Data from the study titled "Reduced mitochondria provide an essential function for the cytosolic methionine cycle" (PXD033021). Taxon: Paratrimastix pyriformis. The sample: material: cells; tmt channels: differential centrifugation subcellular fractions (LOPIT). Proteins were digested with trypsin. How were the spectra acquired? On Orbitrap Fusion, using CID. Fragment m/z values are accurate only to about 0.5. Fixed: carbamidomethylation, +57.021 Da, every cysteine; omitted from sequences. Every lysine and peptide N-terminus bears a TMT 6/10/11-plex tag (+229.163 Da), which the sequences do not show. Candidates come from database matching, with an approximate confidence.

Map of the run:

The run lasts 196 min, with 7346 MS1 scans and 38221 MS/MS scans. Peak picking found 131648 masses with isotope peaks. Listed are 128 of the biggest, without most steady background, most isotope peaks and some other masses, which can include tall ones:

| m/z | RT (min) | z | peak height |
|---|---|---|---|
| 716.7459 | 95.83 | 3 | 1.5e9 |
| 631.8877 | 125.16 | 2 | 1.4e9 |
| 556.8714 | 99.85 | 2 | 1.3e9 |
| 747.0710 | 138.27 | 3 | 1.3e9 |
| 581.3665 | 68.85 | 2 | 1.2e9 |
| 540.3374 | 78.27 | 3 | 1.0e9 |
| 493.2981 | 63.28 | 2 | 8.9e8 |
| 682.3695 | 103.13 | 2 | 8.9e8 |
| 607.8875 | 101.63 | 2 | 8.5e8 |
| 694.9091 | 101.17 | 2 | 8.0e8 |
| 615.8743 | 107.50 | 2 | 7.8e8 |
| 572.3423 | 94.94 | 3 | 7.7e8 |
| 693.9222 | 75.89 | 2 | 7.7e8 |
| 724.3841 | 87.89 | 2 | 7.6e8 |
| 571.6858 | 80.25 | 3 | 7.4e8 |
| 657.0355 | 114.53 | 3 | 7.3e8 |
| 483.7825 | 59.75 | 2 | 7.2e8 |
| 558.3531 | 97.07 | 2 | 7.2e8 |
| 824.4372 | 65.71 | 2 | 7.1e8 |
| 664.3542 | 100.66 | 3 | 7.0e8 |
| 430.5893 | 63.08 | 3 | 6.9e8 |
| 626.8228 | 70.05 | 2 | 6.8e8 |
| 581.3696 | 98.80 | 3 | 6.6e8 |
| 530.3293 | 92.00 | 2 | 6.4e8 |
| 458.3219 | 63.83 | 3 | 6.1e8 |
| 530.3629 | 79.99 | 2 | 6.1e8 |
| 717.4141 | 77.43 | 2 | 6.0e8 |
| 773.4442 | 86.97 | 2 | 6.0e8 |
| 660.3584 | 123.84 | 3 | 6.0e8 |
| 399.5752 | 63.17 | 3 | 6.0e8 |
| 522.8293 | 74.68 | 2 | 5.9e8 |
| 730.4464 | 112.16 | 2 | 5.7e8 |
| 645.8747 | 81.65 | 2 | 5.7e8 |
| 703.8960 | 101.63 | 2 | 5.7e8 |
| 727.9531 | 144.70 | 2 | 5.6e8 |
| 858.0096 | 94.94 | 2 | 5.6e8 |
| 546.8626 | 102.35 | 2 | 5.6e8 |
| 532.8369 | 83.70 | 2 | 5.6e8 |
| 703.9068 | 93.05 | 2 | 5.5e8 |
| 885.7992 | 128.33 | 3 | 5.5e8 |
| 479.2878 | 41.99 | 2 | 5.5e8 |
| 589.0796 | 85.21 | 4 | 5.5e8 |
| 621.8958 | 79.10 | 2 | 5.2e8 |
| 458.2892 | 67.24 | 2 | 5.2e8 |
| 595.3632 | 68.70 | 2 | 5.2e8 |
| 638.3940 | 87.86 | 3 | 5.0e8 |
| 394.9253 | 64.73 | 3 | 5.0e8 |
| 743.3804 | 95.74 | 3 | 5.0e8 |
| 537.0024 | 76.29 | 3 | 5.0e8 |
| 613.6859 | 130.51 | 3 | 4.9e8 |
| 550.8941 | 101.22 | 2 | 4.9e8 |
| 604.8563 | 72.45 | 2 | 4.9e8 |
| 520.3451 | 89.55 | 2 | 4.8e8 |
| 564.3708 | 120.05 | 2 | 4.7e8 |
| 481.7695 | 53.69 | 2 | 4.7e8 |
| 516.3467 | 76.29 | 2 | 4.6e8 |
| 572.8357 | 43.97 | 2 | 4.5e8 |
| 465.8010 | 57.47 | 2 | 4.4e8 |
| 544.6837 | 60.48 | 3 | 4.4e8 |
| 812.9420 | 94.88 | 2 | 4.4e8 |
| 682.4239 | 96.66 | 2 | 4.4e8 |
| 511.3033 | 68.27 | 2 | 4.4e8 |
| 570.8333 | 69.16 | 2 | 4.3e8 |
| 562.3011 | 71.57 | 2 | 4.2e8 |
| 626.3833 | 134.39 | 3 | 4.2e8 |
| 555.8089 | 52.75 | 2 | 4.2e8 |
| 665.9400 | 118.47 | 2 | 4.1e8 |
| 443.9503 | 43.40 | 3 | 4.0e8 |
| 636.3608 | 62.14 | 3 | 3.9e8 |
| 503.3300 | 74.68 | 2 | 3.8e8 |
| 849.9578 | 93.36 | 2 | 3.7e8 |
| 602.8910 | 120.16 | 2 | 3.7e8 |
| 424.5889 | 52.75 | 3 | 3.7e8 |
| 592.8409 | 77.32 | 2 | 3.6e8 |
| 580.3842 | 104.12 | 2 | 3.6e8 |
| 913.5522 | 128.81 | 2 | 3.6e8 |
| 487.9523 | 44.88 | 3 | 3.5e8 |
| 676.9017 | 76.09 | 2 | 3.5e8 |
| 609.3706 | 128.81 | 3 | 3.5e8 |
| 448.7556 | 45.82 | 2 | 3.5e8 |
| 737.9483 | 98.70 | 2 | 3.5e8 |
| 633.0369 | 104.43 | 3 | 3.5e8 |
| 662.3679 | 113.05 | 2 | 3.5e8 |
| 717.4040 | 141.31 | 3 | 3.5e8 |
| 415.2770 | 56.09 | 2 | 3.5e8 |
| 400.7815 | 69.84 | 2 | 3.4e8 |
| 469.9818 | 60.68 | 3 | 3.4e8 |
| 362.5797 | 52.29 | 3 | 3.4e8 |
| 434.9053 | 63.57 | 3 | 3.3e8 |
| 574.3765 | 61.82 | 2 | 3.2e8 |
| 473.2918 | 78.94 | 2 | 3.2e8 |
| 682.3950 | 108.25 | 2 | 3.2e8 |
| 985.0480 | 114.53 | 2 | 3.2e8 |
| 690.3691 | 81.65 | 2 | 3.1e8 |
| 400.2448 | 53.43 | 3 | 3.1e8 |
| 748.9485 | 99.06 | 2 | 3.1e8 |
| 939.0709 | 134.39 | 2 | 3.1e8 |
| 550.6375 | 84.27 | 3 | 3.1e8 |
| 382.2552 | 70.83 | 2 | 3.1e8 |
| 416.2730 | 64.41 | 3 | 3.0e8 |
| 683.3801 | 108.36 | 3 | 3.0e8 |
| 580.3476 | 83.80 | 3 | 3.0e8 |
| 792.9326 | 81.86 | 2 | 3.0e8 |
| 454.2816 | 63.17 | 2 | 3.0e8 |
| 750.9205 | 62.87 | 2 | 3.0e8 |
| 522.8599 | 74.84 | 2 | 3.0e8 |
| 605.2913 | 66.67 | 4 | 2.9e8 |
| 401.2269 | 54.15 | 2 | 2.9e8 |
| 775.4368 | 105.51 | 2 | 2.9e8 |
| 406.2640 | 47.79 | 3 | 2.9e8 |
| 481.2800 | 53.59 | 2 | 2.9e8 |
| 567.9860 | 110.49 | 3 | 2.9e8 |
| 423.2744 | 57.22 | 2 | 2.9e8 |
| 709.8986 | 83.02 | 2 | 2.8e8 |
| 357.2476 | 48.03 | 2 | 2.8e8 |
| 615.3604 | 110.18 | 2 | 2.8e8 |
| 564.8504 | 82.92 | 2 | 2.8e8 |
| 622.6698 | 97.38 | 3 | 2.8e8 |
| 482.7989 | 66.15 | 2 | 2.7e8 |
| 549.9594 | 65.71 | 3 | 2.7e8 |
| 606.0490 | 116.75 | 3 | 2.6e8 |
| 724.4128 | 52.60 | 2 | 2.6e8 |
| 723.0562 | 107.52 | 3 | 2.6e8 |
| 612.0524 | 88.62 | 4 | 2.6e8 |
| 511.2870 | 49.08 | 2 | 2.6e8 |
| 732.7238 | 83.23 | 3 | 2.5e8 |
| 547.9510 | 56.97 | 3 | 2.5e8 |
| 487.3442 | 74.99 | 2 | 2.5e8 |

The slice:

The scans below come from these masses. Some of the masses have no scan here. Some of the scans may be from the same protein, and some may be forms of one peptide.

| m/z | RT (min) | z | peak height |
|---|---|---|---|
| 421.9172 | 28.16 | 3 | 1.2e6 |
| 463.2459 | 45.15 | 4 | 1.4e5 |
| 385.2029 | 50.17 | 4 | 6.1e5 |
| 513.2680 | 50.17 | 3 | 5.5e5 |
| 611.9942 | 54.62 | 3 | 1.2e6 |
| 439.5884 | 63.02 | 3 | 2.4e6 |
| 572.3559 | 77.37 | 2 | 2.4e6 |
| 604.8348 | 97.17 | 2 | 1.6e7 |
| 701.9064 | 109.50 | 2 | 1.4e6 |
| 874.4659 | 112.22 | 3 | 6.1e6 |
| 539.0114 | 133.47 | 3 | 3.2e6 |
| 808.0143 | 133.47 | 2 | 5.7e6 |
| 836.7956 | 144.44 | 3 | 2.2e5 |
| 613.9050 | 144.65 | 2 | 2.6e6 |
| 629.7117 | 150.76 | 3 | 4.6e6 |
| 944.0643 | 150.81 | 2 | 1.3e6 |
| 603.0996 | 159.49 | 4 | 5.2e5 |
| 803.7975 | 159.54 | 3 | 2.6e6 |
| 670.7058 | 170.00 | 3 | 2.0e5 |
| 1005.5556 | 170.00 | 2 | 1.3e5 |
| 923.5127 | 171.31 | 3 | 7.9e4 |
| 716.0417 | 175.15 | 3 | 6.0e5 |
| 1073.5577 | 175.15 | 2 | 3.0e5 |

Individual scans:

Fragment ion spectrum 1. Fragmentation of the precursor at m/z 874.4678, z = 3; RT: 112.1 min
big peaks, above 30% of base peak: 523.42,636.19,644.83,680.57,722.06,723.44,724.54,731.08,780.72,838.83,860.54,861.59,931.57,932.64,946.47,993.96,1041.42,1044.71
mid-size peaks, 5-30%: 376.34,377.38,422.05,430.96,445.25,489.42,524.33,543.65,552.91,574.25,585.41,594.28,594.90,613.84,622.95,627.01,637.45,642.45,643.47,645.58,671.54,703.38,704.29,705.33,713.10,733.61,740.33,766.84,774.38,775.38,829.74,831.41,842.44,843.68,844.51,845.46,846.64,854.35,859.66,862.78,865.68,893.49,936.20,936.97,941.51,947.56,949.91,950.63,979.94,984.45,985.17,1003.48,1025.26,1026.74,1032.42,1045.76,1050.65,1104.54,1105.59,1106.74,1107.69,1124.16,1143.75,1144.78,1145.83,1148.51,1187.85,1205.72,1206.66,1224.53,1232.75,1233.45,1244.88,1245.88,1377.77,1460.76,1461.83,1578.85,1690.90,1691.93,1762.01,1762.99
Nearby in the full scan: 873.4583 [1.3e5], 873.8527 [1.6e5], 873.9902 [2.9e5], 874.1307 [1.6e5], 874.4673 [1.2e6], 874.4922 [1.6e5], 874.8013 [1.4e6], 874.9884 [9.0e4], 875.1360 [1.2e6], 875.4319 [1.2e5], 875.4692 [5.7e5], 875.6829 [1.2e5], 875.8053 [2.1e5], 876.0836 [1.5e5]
Proposed sequence: TNEEAGDGTTTATVLAHSIFK
Assignment confidence: 99%
Also possible: none close
Protein: Chaperonin 60 (PAPYR_10635, B0F464)
Identified fragments: y1 (376.34), y1 M+1 (377.38), y5 2+ (430.96), b2 (445.25), y2 (523.42), y2 M+1 (524.33), b3 (574.25), b10-H2O 2+ (594.28), y9 2+ (622.95), b11-H2O 2+ (644.83), b12-H2O 2+ (680.57), b4 (703.38), b4 M+1 (704.29), y4 (723.44), y4 M+1 (724.54), b13-H2O 2+ (731.08), b13 2+ (740.33), b5 (774.38), b5 M+1 (775.38), b14-H2O 2+ (780.72), b6 (831.41), y14 2+ (838.83), y5 (860.54), y5 M+1 (861.59), y6 (931.57), y6 M+1 (932.64), b7 (946.47), b7 M+1 (947.56), b17 2+ (949.91), b18-H2O 2+ (984.45), b18 2+ (993.96), b8 (1003.48), y7-H2O (1026.74), y7 (1044.71), y7 M+1 (1045.76), b9 (1104.54), y8 (1143.75), y9 (1244.88), y9 M+1 (1245.88), b12 (1377.77), b13-H2O (1460.76), b13-H2O M+1 (1461.83), b15 (1690.90), b16 (1762.01), b16 M+1 (1762.99)

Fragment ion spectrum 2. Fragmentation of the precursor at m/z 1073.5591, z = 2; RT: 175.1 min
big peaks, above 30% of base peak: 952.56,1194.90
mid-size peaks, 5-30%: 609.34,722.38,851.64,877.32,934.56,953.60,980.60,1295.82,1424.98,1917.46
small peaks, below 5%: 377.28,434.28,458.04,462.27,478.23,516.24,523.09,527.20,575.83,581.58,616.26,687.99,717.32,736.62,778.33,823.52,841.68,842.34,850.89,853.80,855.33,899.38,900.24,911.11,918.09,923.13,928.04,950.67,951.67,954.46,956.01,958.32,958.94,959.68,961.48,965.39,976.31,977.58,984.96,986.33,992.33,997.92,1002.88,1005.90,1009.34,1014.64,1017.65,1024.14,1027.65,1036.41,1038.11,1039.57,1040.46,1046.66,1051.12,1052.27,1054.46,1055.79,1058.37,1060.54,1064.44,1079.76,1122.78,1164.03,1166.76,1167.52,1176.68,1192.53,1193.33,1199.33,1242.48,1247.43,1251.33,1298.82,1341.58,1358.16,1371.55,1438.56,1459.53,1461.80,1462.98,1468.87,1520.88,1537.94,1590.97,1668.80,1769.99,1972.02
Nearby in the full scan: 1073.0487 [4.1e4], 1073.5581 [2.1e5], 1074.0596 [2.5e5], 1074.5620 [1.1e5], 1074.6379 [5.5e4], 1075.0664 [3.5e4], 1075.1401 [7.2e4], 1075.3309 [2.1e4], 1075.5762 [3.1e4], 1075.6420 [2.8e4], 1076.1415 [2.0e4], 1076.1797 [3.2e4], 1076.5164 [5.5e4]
Proposed sequence: FTMLEEVDPFVFSSLR
Assignment confidence: 99%
Also possible: none close
Protein: EamA domain-containing protein (PAPYR_3800, A0ABQ8ULK6)
Identified fragments: b1 (377.28), a3 (581.58), y5 or b3 (609.34), b4 (722.38), a5 (823.52), b5 (851.64), y8-H2O (934.56), y8 (952.56), y8 M+1 (953.60), b6 (980.60), b7 (1079.76), b8-H2O (1176.68), b8 (1194.90), y11 (1295.82), y12 (1424.98), y14 (1668.80), y15 (1769.99)

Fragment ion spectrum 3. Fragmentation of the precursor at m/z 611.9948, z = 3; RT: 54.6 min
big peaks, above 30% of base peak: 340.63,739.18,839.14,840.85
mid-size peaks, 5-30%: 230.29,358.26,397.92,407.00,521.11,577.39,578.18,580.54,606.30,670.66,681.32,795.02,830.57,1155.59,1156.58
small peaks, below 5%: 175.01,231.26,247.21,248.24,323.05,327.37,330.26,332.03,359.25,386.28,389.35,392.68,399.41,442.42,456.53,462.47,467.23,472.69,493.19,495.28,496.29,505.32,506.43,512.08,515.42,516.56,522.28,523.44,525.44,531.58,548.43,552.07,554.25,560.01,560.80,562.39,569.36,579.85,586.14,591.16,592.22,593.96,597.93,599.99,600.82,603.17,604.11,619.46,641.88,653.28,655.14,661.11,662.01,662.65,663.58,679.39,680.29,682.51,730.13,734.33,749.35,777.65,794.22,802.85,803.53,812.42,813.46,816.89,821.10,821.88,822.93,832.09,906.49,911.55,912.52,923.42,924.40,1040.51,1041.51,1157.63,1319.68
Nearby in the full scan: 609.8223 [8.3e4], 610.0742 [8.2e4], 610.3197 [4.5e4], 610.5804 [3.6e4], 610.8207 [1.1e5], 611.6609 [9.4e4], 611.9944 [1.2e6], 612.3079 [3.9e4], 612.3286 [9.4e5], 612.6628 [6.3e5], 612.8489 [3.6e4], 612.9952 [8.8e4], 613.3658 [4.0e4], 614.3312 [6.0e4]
Proposed sequence: QHGEMVEDFKR
Assignment confidence: 99%
Also possible: none close
Protein: Rhamnogalacturonan II specific xylosyltransferase (PAPYR_10052, A0ABQ8UCM2)
Identified fragments: y1 (175.01), a1 (330.26), b1 (358.26), b1 M+1 (359.25), y4 2+ or b5-H2O 2+ (397.92), b5 2+ (407.00), b2 (495.28), b2 M+1 (496.29), y2-NH3 (515.42), y2-NH3 M+1 (516.56), y7 2+ (577.39), prec-H2O 3+ (606.30), y9 2+ (670.66), y3 (679.39), b4 (681.32), b4 M+1 (682.51), y10 2+ (739.18), b5 (812.42), b5 M+1 (813.46), b10 2+ (830.57), y5-NH3 (906.49), b6 (911.55), b6 M+1 (912.52), b7 (1040.51), b7 M+1 (1041.51), b8 (1155.59), b8 M+1 (1156.58)

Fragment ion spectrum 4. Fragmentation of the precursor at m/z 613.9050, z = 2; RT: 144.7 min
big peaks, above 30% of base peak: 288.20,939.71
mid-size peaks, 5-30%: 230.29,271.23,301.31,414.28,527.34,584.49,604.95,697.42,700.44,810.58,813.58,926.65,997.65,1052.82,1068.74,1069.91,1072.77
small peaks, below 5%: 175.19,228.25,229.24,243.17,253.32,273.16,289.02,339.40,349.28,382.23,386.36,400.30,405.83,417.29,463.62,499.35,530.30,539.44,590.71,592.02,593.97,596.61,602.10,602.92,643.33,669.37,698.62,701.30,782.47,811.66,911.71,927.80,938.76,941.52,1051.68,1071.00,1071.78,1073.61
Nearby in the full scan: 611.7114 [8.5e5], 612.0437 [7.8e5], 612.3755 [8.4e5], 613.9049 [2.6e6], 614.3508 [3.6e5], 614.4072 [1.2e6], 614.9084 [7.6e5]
Proposed sequence: ALLGLLELR
Assignment confidence: 99%
Also possible: none close
Protein: Squalene-tetrahymanol cyclase (PAPYR_6428, A0ABQ8UHK5)
Identified fragments: y1 (175.19), y2-NH3 (271.23), a1 (273.16), y2 (288.20), b1 (301.31), a2 (386.36), b2 (414.28), y3 (417.29), b3 (527.34), y4 (530.30), b4 (584.49), prec-H2O 2+ (604.95), y5 (643.33), b5 (697.42), y6 (700.44), y6 M+1 (701.30), b6 (810.58), b6 M+1 (811.66), y7 (813.58), a7 (911.71), y8 (926.65), y8 M+1 (927.80), b7 (939.71), b8 (1052.82)

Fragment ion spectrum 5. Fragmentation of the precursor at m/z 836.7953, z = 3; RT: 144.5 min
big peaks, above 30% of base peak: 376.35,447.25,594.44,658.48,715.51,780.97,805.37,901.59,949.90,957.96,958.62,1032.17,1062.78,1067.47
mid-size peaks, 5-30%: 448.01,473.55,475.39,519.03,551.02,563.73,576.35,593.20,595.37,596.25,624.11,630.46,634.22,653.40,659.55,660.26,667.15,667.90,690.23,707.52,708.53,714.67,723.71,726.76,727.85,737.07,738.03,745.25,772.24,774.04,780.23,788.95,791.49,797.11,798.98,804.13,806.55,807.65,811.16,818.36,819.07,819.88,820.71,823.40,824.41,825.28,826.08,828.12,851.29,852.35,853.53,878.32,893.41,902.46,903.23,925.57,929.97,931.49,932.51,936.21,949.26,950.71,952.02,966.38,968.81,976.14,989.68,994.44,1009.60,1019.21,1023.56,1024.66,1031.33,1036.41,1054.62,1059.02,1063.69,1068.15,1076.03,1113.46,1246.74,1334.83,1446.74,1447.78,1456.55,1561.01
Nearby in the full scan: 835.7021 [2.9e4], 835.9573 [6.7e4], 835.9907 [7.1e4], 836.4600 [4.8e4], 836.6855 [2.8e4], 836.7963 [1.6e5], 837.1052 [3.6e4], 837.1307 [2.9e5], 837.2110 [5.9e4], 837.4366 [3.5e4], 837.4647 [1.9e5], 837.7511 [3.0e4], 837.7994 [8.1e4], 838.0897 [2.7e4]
Proposed sequence: GVSSVGDASEQSIINQIFAK
Assignment confidence: 99%
Also possible: none close
Protein: Rhamnogalacturonan II specific xylosyltransferase (PAPYR_10052, A0ABQ8UCM2)
Identified fragments: y1 (376.35), y2 (447.25), y6 2+ (475.39), b10-H2O 2+ (551.02), y3-H2O (576.35), y3 (594.44), y3 M+1 (595.37), b11 2+ (624.11), b12-H2O 2+ (658.48), y4 (707.52), y4 M+1 (708.53), y12 2+ (804.13), b16 2+ (901.59), y15 2+ (925.57), y6-NH3 (932.51), y6 (949.90), y6 M+1 (950.71), b17 2+ (957.96), b9 (989.68), y7 (1062.78), y7 M+1 (1063.69), b19 2+ (1067.47), b11 (1246.74), b13 (1446.74)

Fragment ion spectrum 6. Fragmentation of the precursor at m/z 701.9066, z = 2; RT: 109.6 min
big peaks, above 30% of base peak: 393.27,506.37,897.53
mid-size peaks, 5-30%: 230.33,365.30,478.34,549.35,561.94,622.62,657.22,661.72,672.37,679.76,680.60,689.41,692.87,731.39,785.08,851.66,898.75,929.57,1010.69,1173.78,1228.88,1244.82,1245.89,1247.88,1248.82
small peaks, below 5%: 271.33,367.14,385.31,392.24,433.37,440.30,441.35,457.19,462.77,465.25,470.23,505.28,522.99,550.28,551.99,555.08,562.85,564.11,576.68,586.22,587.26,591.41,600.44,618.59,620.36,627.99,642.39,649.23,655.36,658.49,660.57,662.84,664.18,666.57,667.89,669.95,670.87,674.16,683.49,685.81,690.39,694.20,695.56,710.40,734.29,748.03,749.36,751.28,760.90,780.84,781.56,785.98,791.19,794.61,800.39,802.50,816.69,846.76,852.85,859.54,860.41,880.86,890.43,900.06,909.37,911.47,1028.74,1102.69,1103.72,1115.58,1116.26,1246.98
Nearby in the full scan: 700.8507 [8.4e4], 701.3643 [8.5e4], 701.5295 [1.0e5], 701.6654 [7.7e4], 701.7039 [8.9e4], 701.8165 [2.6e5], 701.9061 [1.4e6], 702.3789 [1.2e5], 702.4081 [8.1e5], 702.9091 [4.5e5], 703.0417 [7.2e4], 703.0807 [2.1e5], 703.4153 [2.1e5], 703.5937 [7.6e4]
Proposed sequence: YIPQPTWIR
Assignment confidence: 99%
Also possible: none close
Protein: Rhamnogalacturonan II specific xylosyltransferase (PAPYR_10052, A0ABQ8UCM2)
Identified fragments: a1 (365.30), b1 (393.27), a2 (478.34), b2 (506.37), y5-NH3 (655.36), y5 (672.37), prec-H2O 2+ (692.87), b4 (731.39), y6 (800.39), y7 (897.53), b6-H2O (911.47), b6 (929.57), y8 (1010.69), b7 (1115.58), b8 (1228.88)

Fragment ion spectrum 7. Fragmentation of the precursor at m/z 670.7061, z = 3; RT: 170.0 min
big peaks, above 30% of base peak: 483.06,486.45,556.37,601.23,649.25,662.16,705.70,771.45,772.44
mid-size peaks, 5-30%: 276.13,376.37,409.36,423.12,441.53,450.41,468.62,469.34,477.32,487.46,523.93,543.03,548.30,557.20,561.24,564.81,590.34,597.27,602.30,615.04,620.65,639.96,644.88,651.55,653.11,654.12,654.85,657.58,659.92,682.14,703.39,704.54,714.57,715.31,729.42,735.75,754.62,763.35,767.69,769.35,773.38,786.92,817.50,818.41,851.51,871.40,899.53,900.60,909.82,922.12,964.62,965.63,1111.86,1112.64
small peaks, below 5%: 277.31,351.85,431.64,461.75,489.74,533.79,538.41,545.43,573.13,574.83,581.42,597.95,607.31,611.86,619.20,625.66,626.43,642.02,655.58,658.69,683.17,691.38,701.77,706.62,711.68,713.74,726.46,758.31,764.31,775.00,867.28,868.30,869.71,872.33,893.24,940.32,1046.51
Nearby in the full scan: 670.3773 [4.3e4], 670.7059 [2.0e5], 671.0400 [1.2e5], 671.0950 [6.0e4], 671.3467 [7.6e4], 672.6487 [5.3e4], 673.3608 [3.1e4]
Proposed sequence: NVFLNFFQGIDPTLR
Assignment confidence: 99%
Also possible: none close
Protein: Uncharacterized protein (PAPYR_5842, A0ABQ8UM70)
Identified fragments: y8 2+ (450.41), y4-NH3 (469.34), y4 (486.45), y4 M+1 (487.46), y9 2+ (523.93), b7 2+ (556.37), b3 (590.34), y5 (601.23), y5 M+1 (602.30), b8 2+ (620.65), b9-H2O 2+ (639.96), b9 2+ (649.25), b4 (703.39), b10 2+ (705.70), y6 (714.57), y7 (771.45), y7 M+1 (772.44), b5 (817.50), y8 (899.53), y8 M+1 (900.60), b6 (964.62), y9 (1046.51)

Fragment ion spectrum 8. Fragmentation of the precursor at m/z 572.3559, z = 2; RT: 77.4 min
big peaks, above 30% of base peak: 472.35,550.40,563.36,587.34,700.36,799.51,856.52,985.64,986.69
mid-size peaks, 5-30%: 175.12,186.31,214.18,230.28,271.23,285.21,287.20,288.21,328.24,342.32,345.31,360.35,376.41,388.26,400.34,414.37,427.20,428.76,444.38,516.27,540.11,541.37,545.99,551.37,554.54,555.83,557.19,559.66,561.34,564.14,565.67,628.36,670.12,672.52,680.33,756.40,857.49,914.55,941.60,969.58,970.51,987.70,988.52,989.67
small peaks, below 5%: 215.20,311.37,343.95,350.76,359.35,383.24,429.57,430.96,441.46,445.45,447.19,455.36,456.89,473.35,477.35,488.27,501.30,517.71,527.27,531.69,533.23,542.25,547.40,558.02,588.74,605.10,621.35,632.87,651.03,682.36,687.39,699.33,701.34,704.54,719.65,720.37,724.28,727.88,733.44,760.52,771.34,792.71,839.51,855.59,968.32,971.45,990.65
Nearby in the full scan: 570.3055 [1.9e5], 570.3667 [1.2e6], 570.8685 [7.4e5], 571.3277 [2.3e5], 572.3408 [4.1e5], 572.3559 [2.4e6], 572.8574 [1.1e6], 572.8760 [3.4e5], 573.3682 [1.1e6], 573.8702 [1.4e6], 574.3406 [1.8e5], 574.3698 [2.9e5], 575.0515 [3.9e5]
Proposed sequence: GTGAALVGLR
Assignment confidence: 99%
Also possible: none close
Protein: Squalene-tetrahymanol cyclase (PAPYR_6428, A0ABQ8UHK5)
Identified fragments: y1 (175.12), y2-NH3 (271.23), b1 (287.20), y2 (288.21), y3-NH3 (328.24), y3 (345.31), b2 (388.26), b3-H2O (427.20), y4 (444.38), a4 (488.27), b4 (516.27), prec-H2O 2+ (563.36), b5 (587.34), y6 (628.36), b6 (700.36), b6 M+1 (701.34), y8 (756.40), b7 (799.51), b8 (856.52), y9 (857.49), a9 (941.60), b9 (969.58), b9 M+1 (970.51)

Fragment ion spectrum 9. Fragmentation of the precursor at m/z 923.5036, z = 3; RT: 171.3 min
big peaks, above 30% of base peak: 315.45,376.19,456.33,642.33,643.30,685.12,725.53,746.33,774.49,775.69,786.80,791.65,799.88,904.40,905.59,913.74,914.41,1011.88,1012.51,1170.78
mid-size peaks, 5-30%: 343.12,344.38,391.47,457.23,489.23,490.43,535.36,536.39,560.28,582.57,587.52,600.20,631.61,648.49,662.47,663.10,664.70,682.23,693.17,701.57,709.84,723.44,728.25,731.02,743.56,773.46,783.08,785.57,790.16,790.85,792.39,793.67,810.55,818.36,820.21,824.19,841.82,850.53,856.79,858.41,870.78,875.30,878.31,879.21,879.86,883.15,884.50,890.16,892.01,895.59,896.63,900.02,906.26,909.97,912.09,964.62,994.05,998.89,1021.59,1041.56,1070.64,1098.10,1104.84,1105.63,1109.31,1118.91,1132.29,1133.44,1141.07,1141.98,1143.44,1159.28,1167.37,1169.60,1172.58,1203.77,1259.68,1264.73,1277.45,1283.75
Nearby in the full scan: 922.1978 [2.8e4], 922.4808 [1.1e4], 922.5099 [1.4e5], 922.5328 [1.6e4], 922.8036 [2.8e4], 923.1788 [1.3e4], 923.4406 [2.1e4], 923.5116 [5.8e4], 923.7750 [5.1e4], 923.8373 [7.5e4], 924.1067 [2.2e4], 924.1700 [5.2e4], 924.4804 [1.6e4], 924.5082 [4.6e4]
Proposed sequence: DLNLPTGEVDTTIFNYWALK
Assignment confidence: 99%
Also possible: none close
Protein: Squalene-tetrahymanol cyclase (PAPYR_6428, A0ABQ8UHK5)
Identified fragments: y1 (376.19), y2 (489.23), y3 (560.28), b10 2+ (642.33), b4 (685.12), y10 2+ or b12 2+ (743.56), y4 (746.33), b13 2+ (799.88), y12 2+ (850.53), y15 2+ (994.05), b16 2+ (1012.51), y7 (1170.78), y8 or b10 (1283.75)

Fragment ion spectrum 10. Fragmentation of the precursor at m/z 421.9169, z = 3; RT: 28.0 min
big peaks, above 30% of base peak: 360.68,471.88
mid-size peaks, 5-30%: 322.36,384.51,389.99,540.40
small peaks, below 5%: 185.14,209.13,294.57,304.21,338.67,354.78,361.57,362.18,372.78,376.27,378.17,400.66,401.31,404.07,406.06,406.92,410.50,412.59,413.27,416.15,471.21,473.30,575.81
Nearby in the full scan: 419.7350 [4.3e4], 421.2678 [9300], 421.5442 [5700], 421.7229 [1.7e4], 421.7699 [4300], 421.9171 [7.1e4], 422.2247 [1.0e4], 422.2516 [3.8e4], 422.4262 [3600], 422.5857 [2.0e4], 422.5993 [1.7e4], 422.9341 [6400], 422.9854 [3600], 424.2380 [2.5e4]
Proposed sequence: no confident match

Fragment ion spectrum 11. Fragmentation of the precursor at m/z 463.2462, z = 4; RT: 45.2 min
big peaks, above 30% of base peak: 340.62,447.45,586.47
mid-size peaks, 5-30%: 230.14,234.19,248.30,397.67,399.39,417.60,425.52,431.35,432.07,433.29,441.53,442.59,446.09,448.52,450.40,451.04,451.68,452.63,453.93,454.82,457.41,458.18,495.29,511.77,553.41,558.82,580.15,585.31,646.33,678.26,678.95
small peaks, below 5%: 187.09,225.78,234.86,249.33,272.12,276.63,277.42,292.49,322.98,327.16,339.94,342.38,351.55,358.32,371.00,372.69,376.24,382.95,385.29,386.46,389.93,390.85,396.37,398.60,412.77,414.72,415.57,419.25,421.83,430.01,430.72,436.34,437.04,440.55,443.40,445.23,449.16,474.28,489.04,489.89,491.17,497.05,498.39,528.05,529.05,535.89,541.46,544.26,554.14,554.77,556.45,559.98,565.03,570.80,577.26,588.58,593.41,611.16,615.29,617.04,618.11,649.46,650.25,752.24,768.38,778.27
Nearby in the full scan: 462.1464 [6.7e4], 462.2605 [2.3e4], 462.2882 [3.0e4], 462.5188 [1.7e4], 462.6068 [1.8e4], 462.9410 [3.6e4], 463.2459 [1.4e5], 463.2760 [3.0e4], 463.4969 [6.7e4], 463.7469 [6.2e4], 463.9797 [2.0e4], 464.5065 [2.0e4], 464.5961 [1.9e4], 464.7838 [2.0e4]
Compared with scan 3, this peptide measures about 15.99 Da heavier. Shared peaks include scan 3's b1 and b2. Shifted by that mass, divided by the ion's charge: scan 3's y7 2+ to 585.31.
Proposed sequence: QHGEM[Oxidation]VEDFKR
Assignment confidence: 90%
Also possible: none close
Protein: Rhamnogalacturonan II specific xylosyltransferase (PAPYR_10052, A0ABQ8UCM2)
Identified fragments: b2 2+ (248.30), y3 2+ (340.62), b1 (358.32), b2 (495.29), y7 2+ (585.31), b8 2+ (586.47)

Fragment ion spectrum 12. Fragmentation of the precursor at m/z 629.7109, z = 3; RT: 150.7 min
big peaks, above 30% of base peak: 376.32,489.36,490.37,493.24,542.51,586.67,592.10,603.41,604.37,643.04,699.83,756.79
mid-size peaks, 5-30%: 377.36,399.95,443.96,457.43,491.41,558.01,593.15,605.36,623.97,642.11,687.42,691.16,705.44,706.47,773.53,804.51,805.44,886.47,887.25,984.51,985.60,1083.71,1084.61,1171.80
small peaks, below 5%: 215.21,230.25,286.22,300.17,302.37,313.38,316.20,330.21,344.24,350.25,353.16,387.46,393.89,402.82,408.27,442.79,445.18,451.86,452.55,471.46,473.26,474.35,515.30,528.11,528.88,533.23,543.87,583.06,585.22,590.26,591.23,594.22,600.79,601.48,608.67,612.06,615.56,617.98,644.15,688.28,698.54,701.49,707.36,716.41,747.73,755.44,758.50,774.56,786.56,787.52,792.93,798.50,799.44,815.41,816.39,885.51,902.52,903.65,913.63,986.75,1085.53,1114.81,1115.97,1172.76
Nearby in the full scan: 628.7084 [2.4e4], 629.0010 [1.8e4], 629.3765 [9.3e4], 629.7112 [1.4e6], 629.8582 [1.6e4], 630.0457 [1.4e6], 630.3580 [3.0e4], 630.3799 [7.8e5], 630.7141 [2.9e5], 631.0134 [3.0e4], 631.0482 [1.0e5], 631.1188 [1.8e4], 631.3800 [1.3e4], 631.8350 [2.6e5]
Proposed sequence: GIDLAVDAVVTDLK
Assignment confidence: 99%
Also possible: none close
Protein: Chaperonin 60 (PAPYR_10635, B0F464)
Identified fragments: y1 (376.32), y1 M+1 (377.36), b6 2+ (399.95), y5 2+ (402.82), b7 2+ (457.43), y2 (489.36), b8 2+ (493.24), b3 (515.30), b9 2+ (542.51), b10 2+ (592.10), y3 (604.37), y3 M+1 (605.36), b12-H2O 2+ (691.16), b12 2+ (699.83), y4 (705.44), y4 M+1 (706.47), b13 2+ (756.79), y5-H2O (786.56), y5-H2O M+1 (787.52), b6 (798.50), b6 M+1 (799.44), y5 (804.51), y5 M+1 (805.44), y6 (903.65), b7 (913.63), b8 (984.51), b9 (1083.71), b9 M+1 (1084.61)

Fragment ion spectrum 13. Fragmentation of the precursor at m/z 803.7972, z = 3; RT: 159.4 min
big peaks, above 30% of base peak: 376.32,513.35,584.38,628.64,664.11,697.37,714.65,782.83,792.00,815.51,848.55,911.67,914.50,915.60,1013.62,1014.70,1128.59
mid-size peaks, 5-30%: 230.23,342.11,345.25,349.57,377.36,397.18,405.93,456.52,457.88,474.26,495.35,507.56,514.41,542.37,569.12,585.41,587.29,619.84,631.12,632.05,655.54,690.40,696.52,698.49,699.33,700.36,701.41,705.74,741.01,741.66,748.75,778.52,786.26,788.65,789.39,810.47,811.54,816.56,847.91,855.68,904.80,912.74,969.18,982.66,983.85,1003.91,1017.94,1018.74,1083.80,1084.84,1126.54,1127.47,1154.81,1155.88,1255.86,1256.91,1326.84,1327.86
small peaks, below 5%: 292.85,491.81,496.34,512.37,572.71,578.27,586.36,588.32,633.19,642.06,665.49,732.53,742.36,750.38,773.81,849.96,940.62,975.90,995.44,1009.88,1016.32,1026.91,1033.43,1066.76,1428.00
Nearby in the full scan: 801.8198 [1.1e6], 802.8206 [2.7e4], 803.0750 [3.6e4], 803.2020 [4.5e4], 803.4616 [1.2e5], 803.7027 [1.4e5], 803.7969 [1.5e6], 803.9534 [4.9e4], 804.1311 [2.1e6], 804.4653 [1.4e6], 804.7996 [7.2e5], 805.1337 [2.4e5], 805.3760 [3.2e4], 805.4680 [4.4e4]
Proposed sequence: DEIIDVVNQATATLLAHK
Assignment confidence: 99%
Also possible: none close
Protein: Squalene-tetrahymanol cyclase (PAPYR_6428, A0ABQ8UHK5)
Identified fragments: y3 2+ (292.85), b1 (345.25), y1 (376.32), y1 M+1 (377.36), y5 2+ (405.93), b6 2+ (457.88), b2 (474.26), y7 2+ (491.81), y2-H2O (495.35), y2 (513.35), y2 M+1 (514.41), y8 2+ (542.37), y9-H2O 2+ (569.12), y3 (584.38), y3 M+1 (585.41), b3 (587.29), b3 M+1 (588.32), b9 2+ (628.64), y10 2+ (642.06), b10 2+ (664.11), y4 (697.37), y4 M+1 (698.49), b4 (700.36), b4 M+1 (701.41), b11 2+ (714.65), b12-H2O 2+ (741.01), y5 (810.47), b5 (815.51), b5 M+1 (816.56), b14-H2O 2+ (847.91), y14 2+ (855.68), y6 (911.67), b6 (914.50), b6 M+1 (915.60), y7 (982.66), b7 (1013.62), b7 M+1 (1014.70), b17 2+ (1017.94), y8 (1083.80), y9 (1154.81), y9 M+1 (1155.88), b10 (1326.84)

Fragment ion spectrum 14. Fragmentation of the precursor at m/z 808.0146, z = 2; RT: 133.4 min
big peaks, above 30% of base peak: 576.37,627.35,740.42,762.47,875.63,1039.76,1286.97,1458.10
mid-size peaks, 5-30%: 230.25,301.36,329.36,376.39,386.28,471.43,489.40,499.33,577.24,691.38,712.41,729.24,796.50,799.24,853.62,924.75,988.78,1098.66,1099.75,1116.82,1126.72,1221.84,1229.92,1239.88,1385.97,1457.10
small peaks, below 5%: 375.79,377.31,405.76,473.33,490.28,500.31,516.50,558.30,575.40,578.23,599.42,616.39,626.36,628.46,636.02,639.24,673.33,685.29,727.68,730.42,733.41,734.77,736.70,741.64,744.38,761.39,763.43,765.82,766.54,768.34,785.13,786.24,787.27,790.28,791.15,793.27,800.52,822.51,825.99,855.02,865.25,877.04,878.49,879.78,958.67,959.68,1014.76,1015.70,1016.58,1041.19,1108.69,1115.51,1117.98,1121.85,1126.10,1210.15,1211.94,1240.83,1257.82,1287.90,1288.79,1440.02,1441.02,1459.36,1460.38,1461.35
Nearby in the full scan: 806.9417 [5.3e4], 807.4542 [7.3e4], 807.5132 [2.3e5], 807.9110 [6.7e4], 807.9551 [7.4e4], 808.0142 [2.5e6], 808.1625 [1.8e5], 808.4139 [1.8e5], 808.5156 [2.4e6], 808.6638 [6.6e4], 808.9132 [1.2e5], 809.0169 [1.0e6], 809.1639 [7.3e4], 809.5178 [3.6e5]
Proposed sequence: VGIQIIADSLK
Assignment confidence: 99%
Also possible: none close
Protein: Chaperonin 60 (PAPYR_10635, B0F464)
Identified fragments: a1 (301.36), b1 (329.36), y1 (376.39), y1 M+1 (377.31), b2 (386.28), a3 or y2-H2O (471.43), y2 (489.40), y2 M+1 (490.28), b3 (499.33), b3 M+1 (500.31), y3 (576.37), y3 M+1 (577.24), a4 (599.42), b4 (627.35), b4 M+1 (628.46), y4 (691.38), b5 (740.42), y5 (762.47), y5 M+1 (763.43), prec-H2O 2+ (799.24), b6 (853.62), y6 (875.63), b7 (924.75), y7 (988.78), b8 (1039.76), y8-NH3 (1099.75), y8 (1116.82), y8 M+1 (1117.98), b9 (1126.72), b10-H2O (1221.84), y9 (1229.92), b10 (1239.88), b10 M+1 (1240.83), y10 (1286.97), y10 M+1 (1287.90)

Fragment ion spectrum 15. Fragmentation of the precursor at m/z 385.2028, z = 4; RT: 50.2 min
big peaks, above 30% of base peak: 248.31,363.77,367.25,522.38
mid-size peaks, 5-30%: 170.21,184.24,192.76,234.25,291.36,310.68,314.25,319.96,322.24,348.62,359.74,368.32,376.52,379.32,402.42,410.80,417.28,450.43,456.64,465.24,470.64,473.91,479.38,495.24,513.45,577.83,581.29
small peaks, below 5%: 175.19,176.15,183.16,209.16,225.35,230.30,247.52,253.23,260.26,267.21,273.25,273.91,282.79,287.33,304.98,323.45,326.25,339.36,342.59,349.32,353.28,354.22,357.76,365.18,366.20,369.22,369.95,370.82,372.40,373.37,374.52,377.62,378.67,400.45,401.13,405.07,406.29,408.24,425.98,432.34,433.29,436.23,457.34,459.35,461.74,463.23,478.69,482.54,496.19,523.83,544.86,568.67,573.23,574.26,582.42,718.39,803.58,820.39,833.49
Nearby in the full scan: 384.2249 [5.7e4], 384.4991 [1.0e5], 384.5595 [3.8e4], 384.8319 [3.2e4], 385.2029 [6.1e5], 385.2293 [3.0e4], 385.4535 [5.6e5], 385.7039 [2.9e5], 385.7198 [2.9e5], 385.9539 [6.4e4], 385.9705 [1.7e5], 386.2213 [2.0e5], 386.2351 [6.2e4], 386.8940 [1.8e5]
Proposed sequence: HQPLDHMQFR
Assignment confidence: 99%
Also possible: none close
Protein: Rhamnogalacturonan II specific xylosyltransferase (PAPYR_10052, A0ABQ8UCM2)
Identified fragments: b1 2+ (184.24), b2 2+ (248.31), y4 2+ (291.36), b6 3+ (319.96), y2 (322.24), y8 3+ (348.62), b4 2+ (353.28), y5 2+ (359.74), b7 3+ (363.77), b1 (367.25), b1 M+1 (368.32), b5 2+ (410.80), y6 2+ (417.28), y3 (450.43), y7 2+ (473.91), b6 2+ (479.38), b2 (495.24), b2 M+1 (496.19), y8-H2O 2+ (513.45), y8 2+ (522.38), y4 (581.29), y4 M+1 (582.42), b5 (820.39), y6 (833.49)

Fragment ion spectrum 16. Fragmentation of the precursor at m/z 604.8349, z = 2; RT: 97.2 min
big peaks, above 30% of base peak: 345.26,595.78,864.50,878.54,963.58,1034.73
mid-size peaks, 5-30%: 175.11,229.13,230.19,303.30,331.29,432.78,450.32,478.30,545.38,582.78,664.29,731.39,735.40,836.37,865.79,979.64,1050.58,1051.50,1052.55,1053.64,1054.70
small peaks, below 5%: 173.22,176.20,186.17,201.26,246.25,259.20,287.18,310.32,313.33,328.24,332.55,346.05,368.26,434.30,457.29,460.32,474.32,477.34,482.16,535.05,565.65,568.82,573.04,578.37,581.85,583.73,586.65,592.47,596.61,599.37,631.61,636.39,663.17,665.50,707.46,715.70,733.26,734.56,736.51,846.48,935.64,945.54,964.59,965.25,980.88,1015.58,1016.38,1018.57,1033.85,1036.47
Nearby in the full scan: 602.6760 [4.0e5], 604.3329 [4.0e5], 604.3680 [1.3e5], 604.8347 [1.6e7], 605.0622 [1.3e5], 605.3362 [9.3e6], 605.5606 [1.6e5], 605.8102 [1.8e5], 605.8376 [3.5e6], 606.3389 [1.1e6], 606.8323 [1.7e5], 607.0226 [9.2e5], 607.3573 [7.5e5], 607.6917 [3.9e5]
Proposed sequence: TFWAEVAR
Assignment confidence: 99%
Also possible: none close
Protein: Rhamnogalacturonan II specific xylosyltransferase (PAPYR_10052, A0ABQ8UCM2)
Identified fragments: y1 (175.11), y2-NH3 (229.13), a1 (303.30), y3-NH3 (328.24), b1 (331.29), y3 (345.26), a2 (450.32), b2-H2O (460.32), y4 (474.32), b2 (478.30), y5 (545.38), prec-H2O 2+ (595.78), a3 (636.39), b3 (664.29), a4 (707.46), y6 (731.39), b4 (735.40), b4 M+1 (736.51), b5 (864.50), y7 (878.54), b6 (963.58), b6 M+1 (964.59), b7 (1034.73)

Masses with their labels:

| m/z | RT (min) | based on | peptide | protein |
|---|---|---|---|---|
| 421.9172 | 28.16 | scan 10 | not assigned | - |
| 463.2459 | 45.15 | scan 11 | QHGEM[Oxidation]VEDFKR | Rhamnogalacturonan II specific xylosyltransferase (A0ABQ8UCM2) |
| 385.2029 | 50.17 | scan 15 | HQPLDHMQFR | Rhamnogalacturonan II specific xylosyltransferase (A0ABQ8UCM2) |
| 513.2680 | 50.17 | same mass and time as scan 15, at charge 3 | HQPLDHMQFR | Rhamnogalacturonan II specific xylosyltransferase (A0ABQ8UCM2) |
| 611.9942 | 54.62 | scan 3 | QHGEMVEDFKR | Rhamnogalacturonan II specific xylosyltransferase (A0ABQ8UCM2) |
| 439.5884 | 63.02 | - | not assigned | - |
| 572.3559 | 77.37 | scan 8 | GTGAALVGLR | Squalene-tetrahymanol cyclase (A0ABQ8UHK5) |
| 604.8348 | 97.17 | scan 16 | TFWAEVAR | Rhamnogalacturonan II specific xylosyltransferase (A0ABQ8UCM2) |
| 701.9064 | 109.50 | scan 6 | YIPQPTWIR | Rhamnogalacturonan II specific xylosyltransferase (A0ABQ8UCM2) |
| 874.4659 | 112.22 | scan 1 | TNEEAGDGTTTATVLAHSIFK | Chaperonin 60 (B0F464) |
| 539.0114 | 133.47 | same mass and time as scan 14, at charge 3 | VGIQIIADSLK | Chaperonin 60 (B0F464) |
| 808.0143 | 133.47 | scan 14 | VGIQIIADSLK | Chaperonin 60 (B0F464) |
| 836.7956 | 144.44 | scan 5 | GVSSVGDASEQSIINQIFAK | Rhamnogalacturonan II specific xylosyltransferase (A0ABQ8UCM2) |
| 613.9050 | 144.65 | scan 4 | ALLGLLELR | Squalene-tetrahymanol cyclase (A0ABQ8UHK5) |
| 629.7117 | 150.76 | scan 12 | GIDLAVDAVVTDLK | Chaperonin 60 (B0F464) |
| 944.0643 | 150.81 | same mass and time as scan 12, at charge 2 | GIDLAVDAVVTDLK | Chaperonin 60 (B0F464) |
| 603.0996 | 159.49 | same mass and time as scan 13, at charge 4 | DEIIDVVNQATATLLAHK | Squalene-tetrahymanol cyclase (A0ABQ8UHK5) |
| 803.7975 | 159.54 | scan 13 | DEIIDVVNQATATLLAHK | Squalene-tetrahymanol cyclase (A0ABQ8UHK5) |
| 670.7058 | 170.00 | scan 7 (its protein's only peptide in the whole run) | NVFLNFFQGIDPTLR | Uncharacterized protein (A0ABQ8UM70) (rests on one peptide) |
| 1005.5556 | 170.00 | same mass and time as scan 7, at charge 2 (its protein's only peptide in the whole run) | NVFLNFFQGIDPTLR | Uncharacterized protein (A0ABQ8UM70) (rests on one peptide) |
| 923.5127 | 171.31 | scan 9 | DLNLPTGEVDTTIFNYWALK | Squalene-tetrahymanol cyclase (A0ABQ8UHK5) |
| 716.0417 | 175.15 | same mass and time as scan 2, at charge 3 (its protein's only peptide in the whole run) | FTMLEEVDPFVFSSLR | EamA domain-containing protein (A0ABQ8ULK6) (rests on one peptide) |
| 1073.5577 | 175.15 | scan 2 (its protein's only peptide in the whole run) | FTMLEEVDPFVFSSLR | EamA domain-containing protein (A0ABQ8ULK6) (rests on one peptide) |

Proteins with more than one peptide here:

- Scans 1, 12 and 14: 3 peptides of Chaperonin 60 (PAPYR_10635, B0F464). These scans cover residues 96-116, 134-147 and 457-467 of its 561 residues.
- Scans 3, 5, 6, 11, 15 and 16: 5 peptides of Rhamnogalacturonan II specific xylosyltransferase (PAPYR_10052, A0ABQ8UCM2). These scans cover residues 633-641, 818-836, 838-857 and 865-874 of its 929 residues.
- Scans 4, 8, 9 and 13: 4 peptides of Squalene-tetrahymanol cyclase (PAPYR_6428, A0ABQ8UHK5). These scans cover residues 27-44, 105-124, 589-598 and 652-660 of its 732 residues.